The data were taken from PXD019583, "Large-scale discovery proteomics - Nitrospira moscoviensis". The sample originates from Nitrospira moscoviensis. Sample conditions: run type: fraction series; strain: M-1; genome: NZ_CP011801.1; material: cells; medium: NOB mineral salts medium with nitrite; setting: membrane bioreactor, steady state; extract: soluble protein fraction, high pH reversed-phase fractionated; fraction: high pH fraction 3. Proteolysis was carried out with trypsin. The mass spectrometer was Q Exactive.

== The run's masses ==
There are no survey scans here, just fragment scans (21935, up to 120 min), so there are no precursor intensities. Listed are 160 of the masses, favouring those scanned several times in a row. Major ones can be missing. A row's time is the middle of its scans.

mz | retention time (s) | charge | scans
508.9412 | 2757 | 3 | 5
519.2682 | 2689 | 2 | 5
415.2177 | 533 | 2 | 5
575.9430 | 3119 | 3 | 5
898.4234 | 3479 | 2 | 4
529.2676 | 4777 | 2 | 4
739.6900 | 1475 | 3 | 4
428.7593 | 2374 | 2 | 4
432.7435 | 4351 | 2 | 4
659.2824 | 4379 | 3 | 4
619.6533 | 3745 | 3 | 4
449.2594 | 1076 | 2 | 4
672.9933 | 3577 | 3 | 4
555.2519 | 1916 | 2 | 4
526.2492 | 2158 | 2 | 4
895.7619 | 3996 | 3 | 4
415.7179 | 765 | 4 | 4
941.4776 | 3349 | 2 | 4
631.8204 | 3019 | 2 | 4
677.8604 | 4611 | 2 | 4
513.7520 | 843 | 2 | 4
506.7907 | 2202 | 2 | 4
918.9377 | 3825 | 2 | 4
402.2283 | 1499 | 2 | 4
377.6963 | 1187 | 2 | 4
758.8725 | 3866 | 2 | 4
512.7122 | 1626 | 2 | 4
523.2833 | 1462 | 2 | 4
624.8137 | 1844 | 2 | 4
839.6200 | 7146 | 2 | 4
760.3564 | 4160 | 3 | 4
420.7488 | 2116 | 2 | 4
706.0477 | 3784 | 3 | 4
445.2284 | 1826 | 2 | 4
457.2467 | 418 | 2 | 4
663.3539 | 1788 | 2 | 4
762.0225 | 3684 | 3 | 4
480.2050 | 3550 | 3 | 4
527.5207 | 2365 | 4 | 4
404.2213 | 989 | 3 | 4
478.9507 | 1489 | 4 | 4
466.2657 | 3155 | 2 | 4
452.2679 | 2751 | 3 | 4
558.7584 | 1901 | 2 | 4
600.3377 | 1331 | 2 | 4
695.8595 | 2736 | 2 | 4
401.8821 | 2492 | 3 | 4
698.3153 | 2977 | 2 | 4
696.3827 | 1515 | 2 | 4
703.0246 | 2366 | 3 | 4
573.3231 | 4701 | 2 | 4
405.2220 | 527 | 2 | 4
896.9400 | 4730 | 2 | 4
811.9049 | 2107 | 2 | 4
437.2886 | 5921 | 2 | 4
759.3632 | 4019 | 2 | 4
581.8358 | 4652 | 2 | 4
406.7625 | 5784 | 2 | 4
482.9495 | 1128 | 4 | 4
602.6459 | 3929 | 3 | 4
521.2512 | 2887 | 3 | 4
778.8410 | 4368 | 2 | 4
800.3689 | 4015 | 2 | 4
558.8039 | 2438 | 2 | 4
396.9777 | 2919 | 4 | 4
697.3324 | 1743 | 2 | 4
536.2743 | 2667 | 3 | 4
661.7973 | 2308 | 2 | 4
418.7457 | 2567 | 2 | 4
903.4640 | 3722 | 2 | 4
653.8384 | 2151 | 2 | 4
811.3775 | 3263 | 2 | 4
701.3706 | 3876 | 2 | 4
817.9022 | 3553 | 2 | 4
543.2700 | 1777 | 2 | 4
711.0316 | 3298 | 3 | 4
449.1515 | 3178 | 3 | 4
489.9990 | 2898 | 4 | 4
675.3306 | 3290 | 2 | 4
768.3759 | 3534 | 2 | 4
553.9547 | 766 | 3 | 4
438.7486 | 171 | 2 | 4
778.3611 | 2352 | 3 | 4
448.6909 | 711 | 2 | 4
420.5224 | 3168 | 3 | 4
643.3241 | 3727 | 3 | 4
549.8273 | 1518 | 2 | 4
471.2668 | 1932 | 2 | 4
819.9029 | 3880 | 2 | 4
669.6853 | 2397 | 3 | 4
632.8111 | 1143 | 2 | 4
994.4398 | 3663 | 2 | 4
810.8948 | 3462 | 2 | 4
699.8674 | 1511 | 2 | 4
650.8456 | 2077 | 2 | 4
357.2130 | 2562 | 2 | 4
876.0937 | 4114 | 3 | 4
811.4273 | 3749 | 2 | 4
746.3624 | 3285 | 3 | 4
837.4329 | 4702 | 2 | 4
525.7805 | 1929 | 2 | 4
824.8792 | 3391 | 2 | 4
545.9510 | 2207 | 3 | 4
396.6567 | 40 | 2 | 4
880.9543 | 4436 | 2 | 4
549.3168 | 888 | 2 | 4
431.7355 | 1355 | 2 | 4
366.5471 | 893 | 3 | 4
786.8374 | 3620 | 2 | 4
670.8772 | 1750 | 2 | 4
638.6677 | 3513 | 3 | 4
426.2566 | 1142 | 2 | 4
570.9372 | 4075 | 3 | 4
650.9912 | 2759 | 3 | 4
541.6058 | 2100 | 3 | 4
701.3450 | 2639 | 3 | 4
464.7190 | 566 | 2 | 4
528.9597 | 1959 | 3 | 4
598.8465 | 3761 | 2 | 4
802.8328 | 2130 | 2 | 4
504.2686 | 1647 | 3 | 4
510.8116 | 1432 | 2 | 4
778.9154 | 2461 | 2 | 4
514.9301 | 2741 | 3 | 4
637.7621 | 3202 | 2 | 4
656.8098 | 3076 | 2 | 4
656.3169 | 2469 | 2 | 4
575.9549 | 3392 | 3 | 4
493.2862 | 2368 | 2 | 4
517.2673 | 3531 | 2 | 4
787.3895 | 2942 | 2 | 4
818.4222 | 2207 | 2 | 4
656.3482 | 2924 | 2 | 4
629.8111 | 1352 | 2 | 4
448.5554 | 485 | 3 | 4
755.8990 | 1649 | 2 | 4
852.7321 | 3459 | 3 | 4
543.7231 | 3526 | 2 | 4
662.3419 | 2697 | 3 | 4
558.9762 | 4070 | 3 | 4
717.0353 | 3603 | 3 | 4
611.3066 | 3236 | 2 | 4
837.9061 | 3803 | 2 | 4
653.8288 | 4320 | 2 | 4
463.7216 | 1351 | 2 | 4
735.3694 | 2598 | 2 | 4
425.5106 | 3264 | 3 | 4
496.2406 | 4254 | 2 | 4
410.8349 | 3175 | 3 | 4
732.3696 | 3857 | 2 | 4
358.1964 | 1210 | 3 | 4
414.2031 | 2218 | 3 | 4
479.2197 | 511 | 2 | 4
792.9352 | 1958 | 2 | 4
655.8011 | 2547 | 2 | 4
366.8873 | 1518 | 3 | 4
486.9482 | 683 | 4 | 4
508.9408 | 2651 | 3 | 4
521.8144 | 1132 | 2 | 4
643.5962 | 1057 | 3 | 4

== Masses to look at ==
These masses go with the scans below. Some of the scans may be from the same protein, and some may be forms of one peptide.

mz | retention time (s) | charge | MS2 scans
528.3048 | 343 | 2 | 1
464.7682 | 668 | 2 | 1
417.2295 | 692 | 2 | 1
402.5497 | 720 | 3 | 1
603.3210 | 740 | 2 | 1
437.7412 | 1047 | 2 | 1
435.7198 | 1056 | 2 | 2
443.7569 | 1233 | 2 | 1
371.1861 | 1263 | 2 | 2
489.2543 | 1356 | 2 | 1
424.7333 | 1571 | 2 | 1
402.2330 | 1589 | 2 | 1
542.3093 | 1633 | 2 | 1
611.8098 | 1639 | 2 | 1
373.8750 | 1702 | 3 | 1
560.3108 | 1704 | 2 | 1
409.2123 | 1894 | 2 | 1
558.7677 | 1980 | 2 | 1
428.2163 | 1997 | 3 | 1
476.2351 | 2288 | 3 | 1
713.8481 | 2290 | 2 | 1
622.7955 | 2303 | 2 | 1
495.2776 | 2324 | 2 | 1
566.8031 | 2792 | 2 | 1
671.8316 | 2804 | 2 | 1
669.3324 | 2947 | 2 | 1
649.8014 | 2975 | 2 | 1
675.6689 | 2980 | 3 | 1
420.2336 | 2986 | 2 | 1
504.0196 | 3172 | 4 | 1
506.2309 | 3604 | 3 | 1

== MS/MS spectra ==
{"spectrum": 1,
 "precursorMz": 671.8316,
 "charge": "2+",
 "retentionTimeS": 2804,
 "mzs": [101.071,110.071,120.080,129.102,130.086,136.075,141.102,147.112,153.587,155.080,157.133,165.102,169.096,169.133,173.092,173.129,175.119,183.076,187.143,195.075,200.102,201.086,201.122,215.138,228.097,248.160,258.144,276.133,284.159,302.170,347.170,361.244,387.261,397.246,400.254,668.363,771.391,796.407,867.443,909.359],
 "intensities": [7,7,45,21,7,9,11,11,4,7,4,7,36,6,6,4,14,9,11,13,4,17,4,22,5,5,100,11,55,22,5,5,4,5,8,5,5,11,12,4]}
What each peak is:
  101.071 imm(Q)
  120.080 imm(F)
  129.102 y_1-H2O
  130.086 y_1-NH3
  136.075 imm(Y)
  147.112 y_1
  173.092 a_2
  183.076 b_2-H2O
  200.102 internal AGA
  201.086 b_2
  248.160 y_2
  347.170 internal AFQ
  361.244 y_3
  668.363 y_6
Ranked matches: {"EAFQAGASGYLTK": "99%"}

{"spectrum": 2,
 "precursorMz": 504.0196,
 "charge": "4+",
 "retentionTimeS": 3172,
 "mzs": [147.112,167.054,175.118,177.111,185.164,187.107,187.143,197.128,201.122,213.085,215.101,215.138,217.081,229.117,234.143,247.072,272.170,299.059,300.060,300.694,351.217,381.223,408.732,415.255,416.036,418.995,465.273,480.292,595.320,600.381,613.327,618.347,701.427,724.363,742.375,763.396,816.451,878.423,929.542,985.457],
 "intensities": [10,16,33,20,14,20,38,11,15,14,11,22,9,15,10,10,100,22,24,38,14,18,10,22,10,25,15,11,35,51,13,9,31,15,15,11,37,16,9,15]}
What each peak is:
  175.118 y_1
  187.107 internal VD-CO
  201.122 internal SL
  215.101 internal VD
  215.138 a_2
  217.081 internal DT
  229.117 internal ID
  300.694 y_5²⁺
  351.217 y_6²⁺
  381.223 b_3-H2O
  408.732 y_7²⁺
  465.273 y_8²⁺
  480.292 b_4-H2O
  595.320 b_5-H2O
  600.381 y_5
  613.327 b_5
  701.427 y_6
  724.363 b_6-H2O
  742.375 b_6
  816.451 y_7
  929.542 y_8
  985.457 b_8
Ranked matches: {"ELRVDEQDVIDTPSLKR": "99%"}

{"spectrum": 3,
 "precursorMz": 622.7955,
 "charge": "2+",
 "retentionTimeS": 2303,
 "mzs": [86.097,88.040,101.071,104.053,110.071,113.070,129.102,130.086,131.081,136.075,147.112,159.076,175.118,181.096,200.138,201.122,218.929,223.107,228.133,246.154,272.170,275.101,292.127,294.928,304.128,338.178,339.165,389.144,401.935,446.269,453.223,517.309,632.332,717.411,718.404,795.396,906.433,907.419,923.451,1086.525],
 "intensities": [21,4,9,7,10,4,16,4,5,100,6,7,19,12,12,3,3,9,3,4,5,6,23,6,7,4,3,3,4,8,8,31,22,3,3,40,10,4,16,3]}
What each peak is:
  86.097 imm(L/I)
  88.040 imm(D)
  101.071 imm(Q)
  131.081 a_2
  136.075 imm(Y)
  159.076 b_2
  175.118 y_1
  201.122 internal SL
  246.154 y_2
  292.127 internal YQ
  304.128 b_3-H2O
  446.269 y_4
  453.223 y_8-H2O²⁺
  517.309 y_5
  632.332 y_6
  795.396 y_7
  906.433 y_8-NH3
  923.451 y_8
  1086.525 y_9
Ranked matches: {"ASYQYDASLAR": "99%"}

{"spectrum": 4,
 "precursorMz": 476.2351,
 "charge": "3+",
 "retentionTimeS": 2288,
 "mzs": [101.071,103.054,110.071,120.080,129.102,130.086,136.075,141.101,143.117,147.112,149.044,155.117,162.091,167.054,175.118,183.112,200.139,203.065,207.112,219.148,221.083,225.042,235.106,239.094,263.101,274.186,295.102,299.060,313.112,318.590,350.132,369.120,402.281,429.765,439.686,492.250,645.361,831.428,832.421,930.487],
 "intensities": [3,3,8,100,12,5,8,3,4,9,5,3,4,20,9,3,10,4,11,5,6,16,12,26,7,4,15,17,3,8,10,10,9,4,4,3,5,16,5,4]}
What each peak is:
  101.071 imm(Q)
  120.080 imm(F)
  129.102 y_1-H2O
  130.086 y_1-NH3
  147.112 y_1
  203.065 internal SD
  207.112 a_2
  235.106 b_2
  263.101 internal DF
  350.132 b_3
  402.281 y_3
  645.361 y_5
  831.428 y_7
  930.487 y_8
Ranked matches: {"FSDFVADQDVRK": "99%"}

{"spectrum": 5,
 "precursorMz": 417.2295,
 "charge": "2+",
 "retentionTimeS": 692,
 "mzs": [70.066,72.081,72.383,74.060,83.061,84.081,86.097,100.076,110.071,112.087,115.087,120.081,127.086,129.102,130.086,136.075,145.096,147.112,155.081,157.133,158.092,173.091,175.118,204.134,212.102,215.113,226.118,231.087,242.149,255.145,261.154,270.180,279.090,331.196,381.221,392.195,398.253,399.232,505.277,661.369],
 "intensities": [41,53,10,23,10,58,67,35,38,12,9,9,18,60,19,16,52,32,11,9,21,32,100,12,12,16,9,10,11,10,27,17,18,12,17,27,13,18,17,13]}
What each peak is:
  72.081 imm(V)
  74.060 imm(T)
  84.081 imm(K-NH3)
  86.097 imm(L/I)
  129.102 y_1-H2O
  130.086 y_1-NH3
  145.096 a_2
  147.112 y_1
  155.081 b_2-H2O
  173.091 b_2
  212.102 b_3-H2O
  261.154 y_2
  270.180 internal GVI
  392.195 y_3
  505.277 y_4
  661.369 y_6
Ranked matches: {"ATGVIMNK": "99%"}

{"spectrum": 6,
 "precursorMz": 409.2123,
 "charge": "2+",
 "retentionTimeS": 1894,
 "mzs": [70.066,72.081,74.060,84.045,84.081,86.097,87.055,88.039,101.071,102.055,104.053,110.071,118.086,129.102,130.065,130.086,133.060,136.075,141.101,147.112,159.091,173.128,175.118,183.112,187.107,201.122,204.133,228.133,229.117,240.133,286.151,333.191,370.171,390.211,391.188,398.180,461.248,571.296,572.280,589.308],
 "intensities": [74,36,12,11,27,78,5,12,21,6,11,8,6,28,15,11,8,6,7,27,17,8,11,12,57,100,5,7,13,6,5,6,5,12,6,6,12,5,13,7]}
What each peak is:
  84.045 imm(Q-NH3)
  84.081 imm(K-NH3)
  86.097 imm(L/I)
  88.039 a_1
  101.071 imm(Q)
  129.102 y_1-H2O
  130.086 y_1-NH3
  147.112 y_1
  159.091 imm(W)
  201.122 a_2
  229.117 b_2
  333.191 y_2
  390.211 y_3
  461.248 y_4
  572.280 y_5-NH3
  589.308 y_5
Ranked matches: {"DLQAGWK": "99%"}

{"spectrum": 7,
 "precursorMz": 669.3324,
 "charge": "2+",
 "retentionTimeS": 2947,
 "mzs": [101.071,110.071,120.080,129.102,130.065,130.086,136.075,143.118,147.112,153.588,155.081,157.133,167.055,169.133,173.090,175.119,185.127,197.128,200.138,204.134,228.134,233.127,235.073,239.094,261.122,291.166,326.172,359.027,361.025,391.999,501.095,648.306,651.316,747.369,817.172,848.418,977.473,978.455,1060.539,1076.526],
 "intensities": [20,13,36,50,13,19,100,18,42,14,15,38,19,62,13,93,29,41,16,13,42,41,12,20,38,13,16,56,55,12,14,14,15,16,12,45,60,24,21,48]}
What each peak is:
  101.071 imm(Q)
  136.075 imm(Y)
  175.119 y_1
  233.127 a_2
  261.122 b_2
  648.306 y_5
  747.369 y_6
  848.418 y_7
  977.473 y_8
  1076.526 y_9
Ranked matches: {"YPVETVQVMDR isolated at M+1": "99%"}

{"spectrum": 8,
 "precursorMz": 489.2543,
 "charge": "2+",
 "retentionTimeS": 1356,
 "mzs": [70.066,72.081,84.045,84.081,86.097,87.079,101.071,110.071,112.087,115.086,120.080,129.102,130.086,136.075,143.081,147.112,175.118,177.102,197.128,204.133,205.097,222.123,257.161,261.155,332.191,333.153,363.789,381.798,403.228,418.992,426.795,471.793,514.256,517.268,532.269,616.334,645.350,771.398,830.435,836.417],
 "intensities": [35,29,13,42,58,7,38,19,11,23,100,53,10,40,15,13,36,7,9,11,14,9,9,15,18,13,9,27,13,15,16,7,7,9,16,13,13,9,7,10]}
What each peak is:
  84.045 imm(E-H2O)
  84.081 imm(K-NH3)
  86.097 imm(L/I)
  101.071 imm(Q)
  120.080 imm(F)
  129.102 y_1-H2O
  130.086 y_1-NH3
  147.112 y_1
  177.102 a_2
  204.133 y_2
  205.097 b_2
  261.155 y_3
  332.191 y_4
  333.153 b_3
  403.228 y_5
  514.256 y_6-H2O
  532.269 y_6
  645.350 y_7
  830.435 y_9
Ranked matches: {"FGQIEAAGGK": "99%"}

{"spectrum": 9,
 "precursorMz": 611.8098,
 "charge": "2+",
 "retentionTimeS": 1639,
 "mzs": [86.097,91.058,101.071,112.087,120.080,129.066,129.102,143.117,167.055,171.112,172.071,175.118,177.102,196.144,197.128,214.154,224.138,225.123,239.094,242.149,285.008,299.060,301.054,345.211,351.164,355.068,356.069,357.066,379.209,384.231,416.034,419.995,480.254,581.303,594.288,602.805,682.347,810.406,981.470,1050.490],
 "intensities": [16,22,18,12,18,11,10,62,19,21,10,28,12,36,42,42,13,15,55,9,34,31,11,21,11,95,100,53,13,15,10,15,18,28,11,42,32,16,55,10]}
What each peak is:
  86.097 imm(L/I)
  101.071 a_1
  112.087 imm(R-NH3)
  120.080 imm(F)
  175.118 y_1
  214.154 a_2
  224.138 b_2-H2O
  225.123 b_2-NH3
  242.149 b_2
  379.209 y_3
  480.254 y_4
  581.303 y_5
  602.805 p-H2O²⁺
  682.347 y_6
  810.406 y_7
  981.470 y_9
Ranked matches: {"QLGNQTTTGFR": "99%"}

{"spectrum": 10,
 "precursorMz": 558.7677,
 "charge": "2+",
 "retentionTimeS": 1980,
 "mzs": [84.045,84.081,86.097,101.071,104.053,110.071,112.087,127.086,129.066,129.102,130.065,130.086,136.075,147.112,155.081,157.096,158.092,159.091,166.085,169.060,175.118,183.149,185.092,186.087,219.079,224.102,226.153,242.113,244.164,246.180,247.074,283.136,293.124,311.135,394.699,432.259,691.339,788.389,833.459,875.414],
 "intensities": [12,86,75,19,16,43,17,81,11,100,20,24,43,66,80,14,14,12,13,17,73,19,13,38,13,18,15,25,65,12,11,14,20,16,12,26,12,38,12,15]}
What each peak is:
  84.081 imm(K-NH3)
  127.086 a_2
  129.102 y_1-H2O
  130.086 y_1-NH3
  147.112 y_1
  155.081 b_2
  159.091 imm(W)
  224.102 b_3-H2O
  242.113 b_3
  246.180 y_2
  311.135 b_4-H2O
  394.699 y_7²⁺
  432.259 y_3
  691.339 y_6
  788.389 y_7
  875.414 y_8
Ranked matches: {"GPSSPSGN(deam)WVK": "95%"}

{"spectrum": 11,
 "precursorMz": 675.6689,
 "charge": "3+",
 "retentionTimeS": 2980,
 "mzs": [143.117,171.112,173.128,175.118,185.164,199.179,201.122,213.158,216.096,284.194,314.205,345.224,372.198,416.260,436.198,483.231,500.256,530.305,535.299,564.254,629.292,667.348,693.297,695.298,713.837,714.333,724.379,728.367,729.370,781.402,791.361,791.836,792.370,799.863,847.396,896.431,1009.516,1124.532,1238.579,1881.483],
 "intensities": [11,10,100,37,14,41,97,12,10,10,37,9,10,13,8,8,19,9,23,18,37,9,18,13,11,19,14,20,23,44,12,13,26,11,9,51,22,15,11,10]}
What each peak is:
  143.117 internal IG-CO
  171.112 internal IG
  173.128 a_2
  175.118 y_1
  185.164 internal VL-CO
  201.122 b_2
  213.158 internal VL
  216.096 internal TN
  284.194 internal LIG
  314.205 b_3
  345.224 y_3
  416.260 y_4
  530.305 y_5
  713.837 y_14²⁺
  724.379 y_7
  781.402 y_8
  799.863 y_16²⁺
  847.396 y_17-H2O²⁺
  896.431 y_9
  1009.516 y_10
  1124.532 y_11
  1238.579 y_12
Ranked matches: {"TVLIGDSTNDIN(deam)GGHNAGIR": "99%"}

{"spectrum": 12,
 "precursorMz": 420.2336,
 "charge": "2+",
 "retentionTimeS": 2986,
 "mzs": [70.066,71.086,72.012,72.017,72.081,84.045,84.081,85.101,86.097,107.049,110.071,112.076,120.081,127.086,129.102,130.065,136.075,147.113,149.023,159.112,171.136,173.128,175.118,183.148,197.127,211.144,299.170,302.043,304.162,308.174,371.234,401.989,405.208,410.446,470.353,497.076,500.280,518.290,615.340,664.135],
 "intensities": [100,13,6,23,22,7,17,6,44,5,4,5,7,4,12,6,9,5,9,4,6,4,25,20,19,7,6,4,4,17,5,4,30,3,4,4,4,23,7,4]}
What each peak is:
  70.066 imm(P)
  84.045 a_1
  86.097 imm(L/I)
  175.118 y_1
  183.148 internal IP-CO
  197.127 a_2
  211.144 internal IP
  299.170 y_5-H2O²⁺
  304.162 y_2
  308.174 y_5²⁺
  405.208 y_3
  500.280 y_4-H2O
  518.290 y_4
  615.340 y_5
Ranked matches: {"(pyro)-QIPLTER": "99%"}

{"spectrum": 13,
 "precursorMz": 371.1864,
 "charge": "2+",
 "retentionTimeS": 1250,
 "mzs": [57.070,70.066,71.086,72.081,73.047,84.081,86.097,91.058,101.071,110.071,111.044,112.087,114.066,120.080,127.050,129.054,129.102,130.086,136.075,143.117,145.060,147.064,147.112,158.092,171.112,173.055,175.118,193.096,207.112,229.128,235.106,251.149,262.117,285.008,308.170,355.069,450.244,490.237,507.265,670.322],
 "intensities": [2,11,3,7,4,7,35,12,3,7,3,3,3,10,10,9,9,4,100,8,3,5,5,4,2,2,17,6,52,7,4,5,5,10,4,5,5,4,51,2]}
What each peak is:
  112.087 imm(R-NH3)
  120.080 imm(F)
  136.075 imm(Y)
  158.092 y_1-NH3
  175.118 y_1
  207.112 a_2
  229.128 y_2-NH3
  235.106 b_2
  262.117 internal GGF
  450.244 y_4
  490.237 y_5-NH3
  507.265 y_5
  670.322 y_6
Ranked matches: {"AYGGFAR": "98%"}

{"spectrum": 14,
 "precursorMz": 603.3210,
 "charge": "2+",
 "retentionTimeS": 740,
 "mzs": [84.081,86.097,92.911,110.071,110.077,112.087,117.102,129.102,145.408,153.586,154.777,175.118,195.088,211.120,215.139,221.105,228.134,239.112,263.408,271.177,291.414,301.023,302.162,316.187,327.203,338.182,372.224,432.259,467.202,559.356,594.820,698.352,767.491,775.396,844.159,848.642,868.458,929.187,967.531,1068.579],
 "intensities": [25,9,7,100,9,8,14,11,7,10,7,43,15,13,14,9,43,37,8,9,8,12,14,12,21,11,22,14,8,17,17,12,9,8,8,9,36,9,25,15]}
What each peak is:
  86.097 imm(L/I)
  110.071 imm(H)
  112.087 imm(R-NH3)
  175.118 y_1
  211.120 a_2
  221.105 b_2-H2O
  239.112 b_2
  338.182 b_3
  432.259 y_4
  594.820 p-NH3²⁺
  698.352 y_6
  868.458 y_8
  967.531 y_9
  1068.579 y_10
Ranked matches: {"HTVGLHEASVR": "99%"}

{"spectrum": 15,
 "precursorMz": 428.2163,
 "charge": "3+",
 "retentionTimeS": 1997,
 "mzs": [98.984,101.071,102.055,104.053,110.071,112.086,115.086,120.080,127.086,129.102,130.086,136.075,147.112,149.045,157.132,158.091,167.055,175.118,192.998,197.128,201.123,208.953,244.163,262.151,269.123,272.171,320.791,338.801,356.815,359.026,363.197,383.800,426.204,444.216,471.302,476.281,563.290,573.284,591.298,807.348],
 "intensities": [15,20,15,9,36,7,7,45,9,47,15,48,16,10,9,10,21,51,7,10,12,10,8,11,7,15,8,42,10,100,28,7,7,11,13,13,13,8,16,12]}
What each peak is:
  102.055 a_1
  112.086 imm(R-NH3)
  120.080 imm(F)
  158.091 y_1-NH3
  175.118 y_1
  262.151 y_2
  269.123 b_2-NH3
  363.197 y_3
  426.204 b_4-H2O
  444.216 b_4
  476.281 y_4
  563.290 a_5
  573.284 b_5-H2O
  591.298 b_5
  807.348 b_7
Ranked matches: {"ERASFTDLTSR": "99%"}

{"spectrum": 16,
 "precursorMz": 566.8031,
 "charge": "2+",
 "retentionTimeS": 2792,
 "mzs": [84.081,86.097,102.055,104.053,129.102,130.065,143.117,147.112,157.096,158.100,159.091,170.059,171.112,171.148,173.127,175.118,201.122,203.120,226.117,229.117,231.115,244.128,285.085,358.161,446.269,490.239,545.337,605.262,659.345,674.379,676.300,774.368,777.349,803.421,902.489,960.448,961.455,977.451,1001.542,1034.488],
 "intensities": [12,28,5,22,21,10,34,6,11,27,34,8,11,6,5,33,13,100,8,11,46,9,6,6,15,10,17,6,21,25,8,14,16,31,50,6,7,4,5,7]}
What each peak is:
  86.097 imm(L/I)
  102.055 imm(E)
  104.053 imm(M)
  129.102 internal VG-CO
  157.096 internal VG
  175.118 y_1
  201.122 internal VE-CO
  203.120 a_2
  229.117 internal VE
  231.115 b_2
  358.161 internal VEE
  446.269 y_4
  545.337 y_5
  674.379 y_6
  803.421 y_7
  902.489 y_8
Ranked matches: {"MVVEEVGTLR": "99%"}

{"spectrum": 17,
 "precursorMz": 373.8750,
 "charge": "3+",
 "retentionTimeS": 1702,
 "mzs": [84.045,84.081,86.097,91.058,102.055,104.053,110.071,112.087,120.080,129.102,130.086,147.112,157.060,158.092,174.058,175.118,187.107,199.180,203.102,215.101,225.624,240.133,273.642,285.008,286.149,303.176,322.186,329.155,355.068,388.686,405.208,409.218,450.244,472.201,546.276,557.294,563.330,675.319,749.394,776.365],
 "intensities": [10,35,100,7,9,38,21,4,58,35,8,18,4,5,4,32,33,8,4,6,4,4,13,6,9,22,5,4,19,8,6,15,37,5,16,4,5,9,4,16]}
What each peak is:
  84.045 imm(E-H2O)
  84.081 imm(K-NH3)
  86.097 imm(L/I)
  102.055 imm(E)
  112.087 imm(R-NH3)
  120.080 imm(F)
  158.092 y_1-NH3
  175.118 y_1
  225.624 y_3²⁺
  286.149 y_2-NH3
  303.176 y_2
  450.244 y_3
  557.294 b_5
  563.330 y_4
  749.394 y_6
Ranked matches: {"IKEGEIFQR": "98%"}
Likely interfering peptide: MDVTEHSFR/3 at m/z 374.50, with y_2 322.186, y_3 409.218, y_4 546.276, y_5 675.319, y_6 776.365

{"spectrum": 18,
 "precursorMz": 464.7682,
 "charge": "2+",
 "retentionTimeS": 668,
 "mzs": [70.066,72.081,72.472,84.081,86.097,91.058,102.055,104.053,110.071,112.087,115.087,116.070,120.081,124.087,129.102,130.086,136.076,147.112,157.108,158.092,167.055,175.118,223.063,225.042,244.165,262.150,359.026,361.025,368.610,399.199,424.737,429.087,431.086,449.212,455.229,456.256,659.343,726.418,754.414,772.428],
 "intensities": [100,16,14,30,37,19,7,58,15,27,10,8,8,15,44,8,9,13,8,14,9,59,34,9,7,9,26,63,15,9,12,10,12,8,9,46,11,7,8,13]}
What each peak is:
  86.097 imm(L/I)
  102.055 imm(E)
  112.087 imm(R-NH3)
  157.108 y_1-H2O
  158.092 y_1-NH3
  175.118 y_1
  456.256 p-NH3²⁺
  659.343 y_6
  754.414 b_7
  772.428 y_7
Ranked matches: {"RLGQLGER": "90%"}

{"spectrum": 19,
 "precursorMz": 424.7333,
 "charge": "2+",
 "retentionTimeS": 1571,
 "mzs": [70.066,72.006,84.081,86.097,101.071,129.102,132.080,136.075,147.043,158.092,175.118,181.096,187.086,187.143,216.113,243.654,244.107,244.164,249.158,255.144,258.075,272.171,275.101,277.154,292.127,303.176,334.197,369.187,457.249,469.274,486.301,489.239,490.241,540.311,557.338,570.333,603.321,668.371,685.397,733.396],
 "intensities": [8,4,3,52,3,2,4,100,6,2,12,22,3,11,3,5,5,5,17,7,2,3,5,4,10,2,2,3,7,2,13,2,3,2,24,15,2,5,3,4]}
What each peak is:
  70.066 imm(P)
  86.097 imm(L/I)
  101.071 imm(Q)
  136.075 imm(Y)
  158.092 y_1-NH3
  175.118 y_1
  243.654 y_4²⁺
  275.101 b_2-NH3
  292.127 b_2
  334.197 y_6-H2O²⁺
  469.274 y_4-NH3
  486.301 y_4
  540.311 y_5-NH3
  557.338 y_5
  668.371 y_6-NH3
  685.397 y_6
Ranked matches: {"YQAPTIR": "99%"}

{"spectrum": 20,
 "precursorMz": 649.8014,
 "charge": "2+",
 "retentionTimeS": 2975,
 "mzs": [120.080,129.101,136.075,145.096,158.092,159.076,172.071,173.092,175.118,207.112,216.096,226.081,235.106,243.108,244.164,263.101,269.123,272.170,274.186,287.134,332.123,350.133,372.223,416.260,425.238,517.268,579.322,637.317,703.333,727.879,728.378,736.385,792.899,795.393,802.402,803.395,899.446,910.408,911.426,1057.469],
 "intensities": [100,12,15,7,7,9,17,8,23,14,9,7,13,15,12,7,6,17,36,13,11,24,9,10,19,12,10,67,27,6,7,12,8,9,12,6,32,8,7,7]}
Compared with scan 4, this peptide measures about 128.10 Da lighter. Shared peaks include scan 4's b_2 and b_3. Moved by the same mass: that scan's y_3 to 274.186 (y_2 here), y_5 to 517.268 (y_4 here), y_7 to 703.333 (y_6 here), y_8 to 802.402 (y_7 here).
What each peak is:
  120.080 imm(F)
  158.092 y_1-NH3
  175.118 y_1
  207.112 a_2
  235.106 b_2
  263.101 internal DF
  274.186 y_2
  332.123 b_3-H2O
  350.133 b_3
  517.268 y_4
  703.333 y_6
  802.402 y_7
Ranked matches: {"FSDFVADQDVR": "99%"}

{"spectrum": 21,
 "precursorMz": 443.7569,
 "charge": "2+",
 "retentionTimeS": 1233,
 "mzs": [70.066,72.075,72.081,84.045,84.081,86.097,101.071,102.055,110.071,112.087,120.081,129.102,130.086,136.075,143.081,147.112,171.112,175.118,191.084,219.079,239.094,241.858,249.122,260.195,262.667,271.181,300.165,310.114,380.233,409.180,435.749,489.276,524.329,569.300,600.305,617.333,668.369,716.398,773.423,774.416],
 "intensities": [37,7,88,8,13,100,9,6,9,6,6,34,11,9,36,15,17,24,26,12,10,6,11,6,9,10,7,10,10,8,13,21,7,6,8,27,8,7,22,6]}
What each peak is:
  72.081 imm(V)
  84.045 imm(Q-NH3)
  86.097 imm(L/I)
  101.071 imm(Q)
  112.087 imm(R-NH3)
  171.112 b_2
  175.118 y_1
  300.165 y_5-H2O²⁺
  489.276 y_4
  600.305 y_5-NH3
  617.333 y_5
  716.398 y_6
  773.423 y_7
Ranked matches: {"LGVQTNVR": "99%"}

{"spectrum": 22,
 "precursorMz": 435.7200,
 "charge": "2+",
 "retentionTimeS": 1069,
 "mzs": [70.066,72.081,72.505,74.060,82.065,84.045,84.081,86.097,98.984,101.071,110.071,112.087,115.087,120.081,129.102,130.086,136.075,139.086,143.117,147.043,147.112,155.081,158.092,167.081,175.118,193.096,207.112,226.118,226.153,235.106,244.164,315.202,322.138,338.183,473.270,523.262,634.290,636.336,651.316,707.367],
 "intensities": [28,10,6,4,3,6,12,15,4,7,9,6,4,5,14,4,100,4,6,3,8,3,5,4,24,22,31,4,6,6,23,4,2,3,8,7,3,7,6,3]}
What each peak is:
  70.066 imm(P)
  74.060 imm(T)
  84.081 imm(K-NH3)
  129.102 y_1-H2O
  130.086 y_1-NH3
  136.075 imm(Y)
  147.112 y_1
  207.112 a_2
  226.153 y_2-H2O
  235.106 b_2
  244.164 y_2
  315.202 y_3
  322.138 internal YGT
  473.270 y_5
  636.336 y_6
  707.367 y_7
Ranked matches: {"YAYGTAPK": "99%"}

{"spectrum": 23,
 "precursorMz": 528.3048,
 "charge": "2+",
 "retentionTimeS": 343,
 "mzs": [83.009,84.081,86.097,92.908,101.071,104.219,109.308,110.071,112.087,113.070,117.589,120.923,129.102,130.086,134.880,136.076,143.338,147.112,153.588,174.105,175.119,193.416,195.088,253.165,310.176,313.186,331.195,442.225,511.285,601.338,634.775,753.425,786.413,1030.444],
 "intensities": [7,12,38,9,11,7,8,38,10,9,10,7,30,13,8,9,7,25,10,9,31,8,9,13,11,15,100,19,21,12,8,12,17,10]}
What each peak is:
  86.097 imm(L/I)
  101.071 imm(Q)
  112.087 imm(R-NH3)
  175.119 y_1
  253.165 b_2-NH3
  601.338 y_5
  753.425 b_7
  786.413 y_7
Ranked matches: {"IRGQLGQQR": "98%"}

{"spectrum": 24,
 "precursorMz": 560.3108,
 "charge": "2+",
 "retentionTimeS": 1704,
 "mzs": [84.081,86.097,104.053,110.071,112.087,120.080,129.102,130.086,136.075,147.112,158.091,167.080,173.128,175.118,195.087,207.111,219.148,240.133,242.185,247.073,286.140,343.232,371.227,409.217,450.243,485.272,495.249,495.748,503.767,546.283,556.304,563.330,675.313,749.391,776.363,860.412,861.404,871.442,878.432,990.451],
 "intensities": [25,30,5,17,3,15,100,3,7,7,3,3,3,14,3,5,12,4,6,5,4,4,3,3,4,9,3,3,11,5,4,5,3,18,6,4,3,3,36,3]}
The same neutral mass as scan 17, in a different charge state and at about the same time. Shared peaks include scan 17's y_1, y_3, y_4 and y_6.
What each peak is:
  84.081 imm(K-NH3)
  86.097 imm(L/I)
  112.087 imm(R-NH3)
  120.080 imm(F)
  158.091 y_1-NH3
  175.118 y_1
  242.185 b_2
  343.232 a_3
  371.227 b_3
  450.243 y_3
  495.249 y_8-NH3²⁺
  495.748 y_8-NH3²⁺ 13C
  503.767 y_8²⁺
  563.330 y_4
  749.391 y_6
  861.404 y_7-NH3
  878.432 y_7
Ranked matches: {"IKEGEIFQR": "99%"}

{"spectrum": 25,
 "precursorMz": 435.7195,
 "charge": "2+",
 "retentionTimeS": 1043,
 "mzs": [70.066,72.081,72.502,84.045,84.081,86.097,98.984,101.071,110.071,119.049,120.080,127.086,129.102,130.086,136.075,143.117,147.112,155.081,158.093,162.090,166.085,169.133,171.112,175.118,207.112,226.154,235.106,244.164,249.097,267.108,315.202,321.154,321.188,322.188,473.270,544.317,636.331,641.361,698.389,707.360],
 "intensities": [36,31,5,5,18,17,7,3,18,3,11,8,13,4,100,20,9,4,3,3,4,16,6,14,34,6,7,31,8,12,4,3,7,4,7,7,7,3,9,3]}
Same precursor as scan 22 and at about the same time. The peaks in common include that scan's b_2, y_1, y_2, y_3, y_5, y_6 and y_7.
What each peak is:
  70.066 imm(P)
  84.081 imm(K-NH3)
  129.102 y_1-H2O
  130.086 y_1-NH3
  136.075 imm(Y)
  147.112 y_1
  207.112 a_2
  226.154 y_2-H2O
  235.106 b_2
  244.164 y_2
  315.202 y_3
  473.270 y_5
  636.331 y_6
  707.360 y_7
Ranked matches: {"YAYGTAPK": "99%"}

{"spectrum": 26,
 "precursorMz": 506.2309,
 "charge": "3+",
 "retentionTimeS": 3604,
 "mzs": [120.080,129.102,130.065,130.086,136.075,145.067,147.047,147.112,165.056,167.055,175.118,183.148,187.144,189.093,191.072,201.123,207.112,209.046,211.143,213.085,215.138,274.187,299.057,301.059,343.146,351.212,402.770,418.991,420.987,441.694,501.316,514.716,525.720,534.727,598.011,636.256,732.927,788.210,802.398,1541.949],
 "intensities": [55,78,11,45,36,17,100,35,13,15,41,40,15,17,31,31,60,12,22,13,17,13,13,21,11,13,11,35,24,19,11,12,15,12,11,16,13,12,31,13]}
What each peak is: none
Ranked matches: no reliable match

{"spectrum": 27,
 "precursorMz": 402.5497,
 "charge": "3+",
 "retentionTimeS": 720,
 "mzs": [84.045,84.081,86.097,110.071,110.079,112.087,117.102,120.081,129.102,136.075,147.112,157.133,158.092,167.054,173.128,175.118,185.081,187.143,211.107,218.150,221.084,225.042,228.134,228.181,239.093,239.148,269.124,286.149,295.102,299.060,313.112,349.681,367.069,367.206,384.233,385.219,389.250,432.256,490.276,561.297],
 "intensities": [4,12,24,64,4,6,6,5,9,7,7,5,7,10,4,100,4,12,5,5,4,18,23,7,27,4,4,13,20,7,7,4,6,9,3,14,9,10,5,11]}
What each peak is:
  84.045 imm(E-H2O)
  86.097 imm(L/I)
  110.071 imm(H)
  112.087 imm(R-NH3)
  158.092 y_1-NH3
  175.118 y_1
  349.681 y_6²⁺
  432.256 y_4
  490.276 b_5-H2O
  561.297 y_5
Ranked matches: {"HTVGLHEASVR": "90%"}

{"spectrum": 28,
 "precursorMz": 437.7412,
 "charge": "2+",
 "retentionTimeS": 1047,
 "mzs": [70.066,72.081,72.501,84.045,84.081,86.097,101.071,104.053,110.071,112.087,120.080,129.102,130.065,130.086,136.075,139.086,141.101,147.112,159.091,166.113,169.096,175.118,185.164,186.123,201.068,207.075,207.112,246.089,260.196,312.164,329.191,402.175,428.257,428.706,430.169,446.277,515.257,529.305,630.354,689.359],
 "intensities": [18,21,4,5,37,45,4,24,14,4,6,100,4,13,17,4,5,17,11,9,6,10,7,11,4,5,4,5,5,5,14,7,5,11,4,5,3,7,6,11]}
What each peak is:
  84.081 imm(K-NH3)
  86.097 imm(L/I)
  129.102 y_1-H2O
  130.086 y_1-NH3
  147.112 y_1
  159.091 imm(W)
  169.096 b_2-NH3
  186.123 b_2
  260.196 y_2
  430.169 internal AGDW
  446.277 y_3
  689.359 y_6
Ranked matches: {"GKAGDWLK": "98%"}

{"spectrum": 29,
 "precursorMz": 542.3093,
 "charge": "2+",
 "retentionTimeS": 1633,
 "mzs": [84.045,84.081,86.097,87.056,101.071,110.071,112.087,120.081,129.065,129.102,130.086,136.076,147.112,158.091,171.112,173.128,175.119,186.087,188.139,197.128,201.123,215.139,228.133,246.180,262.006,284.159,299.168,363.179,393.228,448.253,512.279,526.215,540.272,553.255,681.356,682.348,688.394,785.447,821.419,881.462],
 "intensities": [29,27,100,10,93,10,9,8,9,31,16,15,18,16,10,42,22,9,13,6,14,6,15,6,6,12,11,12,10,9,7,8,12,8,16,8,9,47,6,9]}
What each peak is:
  84.045 imm(Q-NH3)
  84.081 imm(K-NH3)
  86.097 imm(L/I)
  87.056 imm(N)
  101.071 imm(Q)
  129.102 y_1-H2O
  130.086 y_1-NH3
  147.112 y_1
  171.112 b_2
  246.180 y_2
  299.168 b_3
  393.228 y_8²⁺
  448.253 y_9-H2O²⁺
  540.272 internal PGGTNL
  688.394 y_7
  785.447 y_8
  821.419 b_9-NH3
Ranked matches: {"IGQPGGTNLVK": "99%"}

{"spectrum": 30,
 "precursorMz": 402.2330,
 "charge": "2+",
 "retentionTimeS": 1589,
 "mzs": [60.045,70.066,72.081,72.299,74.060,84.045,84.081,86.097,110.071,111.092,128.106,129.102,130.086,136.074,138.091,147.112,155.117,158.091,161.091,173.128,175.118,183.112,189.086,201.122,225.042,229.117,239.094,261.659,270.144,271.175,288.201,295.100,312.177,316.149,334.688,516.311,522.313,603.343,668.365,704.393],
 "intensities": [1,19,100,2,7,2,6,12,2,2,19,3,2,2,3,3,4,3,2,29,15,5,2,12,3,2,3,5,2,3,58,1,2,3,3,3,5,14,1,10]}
What each peak is:
  60.045 imm(S)
  72.081 imm(V)
  74.060 imm(T)
  86.097 imm(L/I)
  158.091 y_1-NH3
  161.091 internal TS-CO
  173.128 a_2
  175.118 y_1
  183.112 b_2-H2O
  189.086 internal TS
  201.122 b_2
  229.117 internal LD
  270.144 b_3-H2O
  271.175 y_2-NH3
  288.201 y_2
  316.149 internal SLD
  516.311 y_4
  603.343 y_5
  704.393 y_6
Ranked matches: {"VTSLDIR": "99%"}

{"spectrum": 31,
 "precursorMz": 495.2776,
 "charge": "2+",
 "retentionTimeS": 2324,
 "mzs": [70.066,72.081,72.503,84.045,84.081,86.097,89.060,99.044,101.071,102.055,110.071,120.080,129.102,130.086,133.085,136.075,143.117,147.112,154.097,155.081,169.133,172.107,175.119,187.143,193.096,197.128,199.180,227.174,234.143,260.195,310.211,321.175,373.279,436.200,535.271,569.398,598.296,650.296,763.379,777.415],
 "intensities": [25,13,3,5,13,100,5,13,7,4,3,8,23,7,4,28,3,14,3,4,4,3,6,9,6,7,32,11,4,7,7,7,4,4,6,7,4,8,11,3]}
What each peak is:
  72.081 imm(V)
  84.081 imm(K-NH3)
  86.097 imm(L/I)
  129.102 y_1-H2O
  130.086 y_1-NH3
  147.112 y_1
  199.180 a_2
  227.174 b_2
  234.143 y_2
  321.175 y_3
  436.200 y_4
  535.271 y_5
  650.296 y_6
  763.379 y_7
Ranked matches: {"ILIDVDSSK": "99%"}

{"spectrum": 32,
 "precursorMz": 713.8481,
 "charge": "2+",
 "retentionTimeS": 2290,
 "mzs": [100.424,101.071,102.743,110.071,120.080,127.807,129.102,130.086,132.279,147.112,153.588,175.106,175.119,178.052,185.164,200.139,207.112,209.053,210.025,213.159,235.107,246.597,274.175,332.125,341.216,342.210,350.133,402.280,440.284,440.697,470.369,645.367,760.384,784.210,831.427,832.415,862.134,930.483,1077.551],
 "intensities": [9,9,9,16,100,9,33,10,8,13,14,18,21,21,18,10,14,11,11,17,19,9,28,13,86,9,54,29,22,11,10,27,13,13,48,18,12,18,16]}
Same neutral mass as scan 4, at another charge and at about the same time. The peaks in common include that scan's b_2, b_3, y_1, y_3, y_5, y_7 and y_8.
What each peak is:
  101.071 imm(Q)
  120.080 imm(F)
  129.102 y_1-H2O
  130.086 y_1-NH3
  147.112 y_1
  207.112 a_2
  235.107 b_2
  332.125 b_3-H2O
  350.133 b_3
  402.280 y_3
  645.367 y_5
  760.384 y_6
  831.427 y_7
  930.483 y_8
  1077.551 y_9
Ranked matches: {"FSDFVADQDVRK": "99%"}

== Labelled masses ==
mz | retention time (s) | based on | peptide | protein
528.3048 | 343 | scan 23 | IRGQLGQQR | Outer membrane protein assembly factor BamA (A0A0K2GH52)
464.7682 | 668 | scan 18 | RLGQLGER | Putative CRISPR-associated protein Cas8a1/Csx13 (A0A0K2GAE4)
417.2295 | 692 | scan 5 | ATGVIMNK | hemA
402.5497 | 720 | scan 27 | HTVGLHEASVR | glnD
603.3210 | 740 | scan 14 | HTVGLHEASVR | glnD
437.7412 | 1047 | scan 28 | GKAGDWLK | Uncharacterized protein (A0A0K2GEK4)
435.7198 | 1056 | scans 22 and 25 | YAYGTAPK | glnD
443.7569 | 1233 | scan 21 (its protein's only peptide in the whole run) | LGVQTNVR | Putative Enoyl-CoA hydratase (A0A0K2G6E1) (rests on one peptide)
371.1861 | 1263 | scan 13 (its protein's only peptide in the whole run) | AYGGFAR | Heat shock protein, Hsp20 family (A0A0K2GCK4) (rests on one peptide)
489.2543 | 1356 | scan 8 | FGQIEAAGGK | Outer membrane protein assembly factor BamA (A0A0K2GH52)
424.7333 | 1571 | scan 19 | YQAPTIR | glnD
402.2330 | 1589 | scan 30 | VTSLDIR | Outer membrane protein assembly factor BamA (A0A0K2GH52)
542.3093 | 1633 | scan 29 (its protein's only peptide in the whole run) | IGQPGGTNLVK | pykA (rests on one peptide)
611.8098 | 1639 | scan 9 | QLGNQTTTGFR | Outer membrane protein assembly factor BamA (A0A0K2GH52)
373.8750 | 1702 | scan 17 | IKEGEIFQR | Outer membrane protein assembly factor BamA (A0A0K2GH52)
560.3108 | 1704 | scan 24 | IKEGEIFQR | Outer membrane protein assembly factor BamA (A0A0K2GH52)
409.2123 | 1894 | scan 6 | DLQAGWK | Putative CRISPR-associated protein Cas8a1/Csx13 (A0A0K2GAE4)
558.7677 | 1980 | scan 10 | GPSSPSGN(deam)WVK | Uncharacterized protein (A0A0K2GEK4)
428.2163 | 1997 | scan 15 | ERASFTDLTSR | Putative CRISPR-associated protein Cas8a1/Csx13 (A0A0K2GAE4)
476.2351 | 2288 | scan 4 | FSDFVADQDVRK | Putative CRISPR-associated protein Cas8a1/Csx13 (A0A0K2GAE4)
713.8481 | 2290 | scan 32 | FSDFVADQDVRK | Putative CRISPR-associated protein Cas8a1/Csx13 (A0A0K2GAE4)
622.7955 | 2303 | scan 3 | ASYQYDASLAR | Rubrerythrin diiron-binding domain-containing protein (A0A0K2G951)
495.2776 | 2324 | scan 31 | ILIDVDSSK | Uncharacterized protein (A0A0K2GEK4)
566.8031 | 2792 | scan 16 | MVVEEVGTLR | hemA
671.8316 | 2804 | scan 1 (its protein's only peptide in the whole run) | EAFQAGASGYLTK | Transcriptional regulator, LuxR family (A0A0K2G7L7) (rests on one peptide)
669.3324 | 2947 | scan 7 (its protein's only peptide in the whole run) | YPVETVQVMDR isolated at M+1 | pykA (rests on one peptide)
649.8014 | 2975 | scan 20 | FSDFVADQDVR | Putative CRISPR-associated protein Cas8a1/Csx13 (A0A0K2GAE4)
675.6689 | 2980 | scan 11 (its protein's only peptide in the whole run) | TVLIGDSTNDIN(deam)GGHNAGIR | phosphoglycolate phosphatase (A0A0K2GJ61) (rests on one peptide)
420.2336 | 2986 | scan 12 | (pyro)-QIPLTER | Outer membrane protein assembly factor BamA (A0A0K2GH52)
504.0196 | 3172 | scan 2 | ELRVDEQDVIDTPSLKR | Outer membrane protein assembly factor BamA (A0A0K2GH52)
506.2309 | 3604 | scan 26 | unknown | -

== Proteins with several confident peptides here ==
- Scans 2, 8, 9, 12, 17, 23, 24 and 30: 7 peptides of Outer membrane protein assembly factor BamA (NITMOv2_3540, A0A0K2GH52). These scans cover residues 44-50, 319-327, 397-413, 485-493, 576-586 and 648-664 of its 780 residues.
- Scans 4, 6, 15, 18, 20 and 32: 5 peptides of Putative CRISPR-associated protein Cas8a1/Csx13 (NITMOv2_1505, A0A0K2GAE4). These scans cover residues 342-353, 391-398, 402-412 and 447-453 of its 503 residues.
- Scans 5 and 16: 2 peptides of Glutamyl-tRNA reductase (hemA, A0A0K2GC53). These scans cover residues 134-141 and 325-334 of its 460 residues.
- Scans 7 and 29: 2 peptides of Pyruvate kinase (pykA, A0A0K2GA77). These scans cover residues 328-338 and 467-477 of its 482 residues.
- Scans 10, 28 and 31: 3 peptides of Uncharacterized protein (NITMOv2_2883, A0A0K2GEK4). These scans cover residues 88-96, 154-164 and 235-242 of its 388 residues.
- Scans 14, 19, 22, 25 and 27: 3 peptides of Bifunctional uridylyltransferase/uridylyl-removing enzyme (glnD, A0A0K2GAR8). These scans cover residues 230-236, 310-320 and 660-667 of its 891 residues.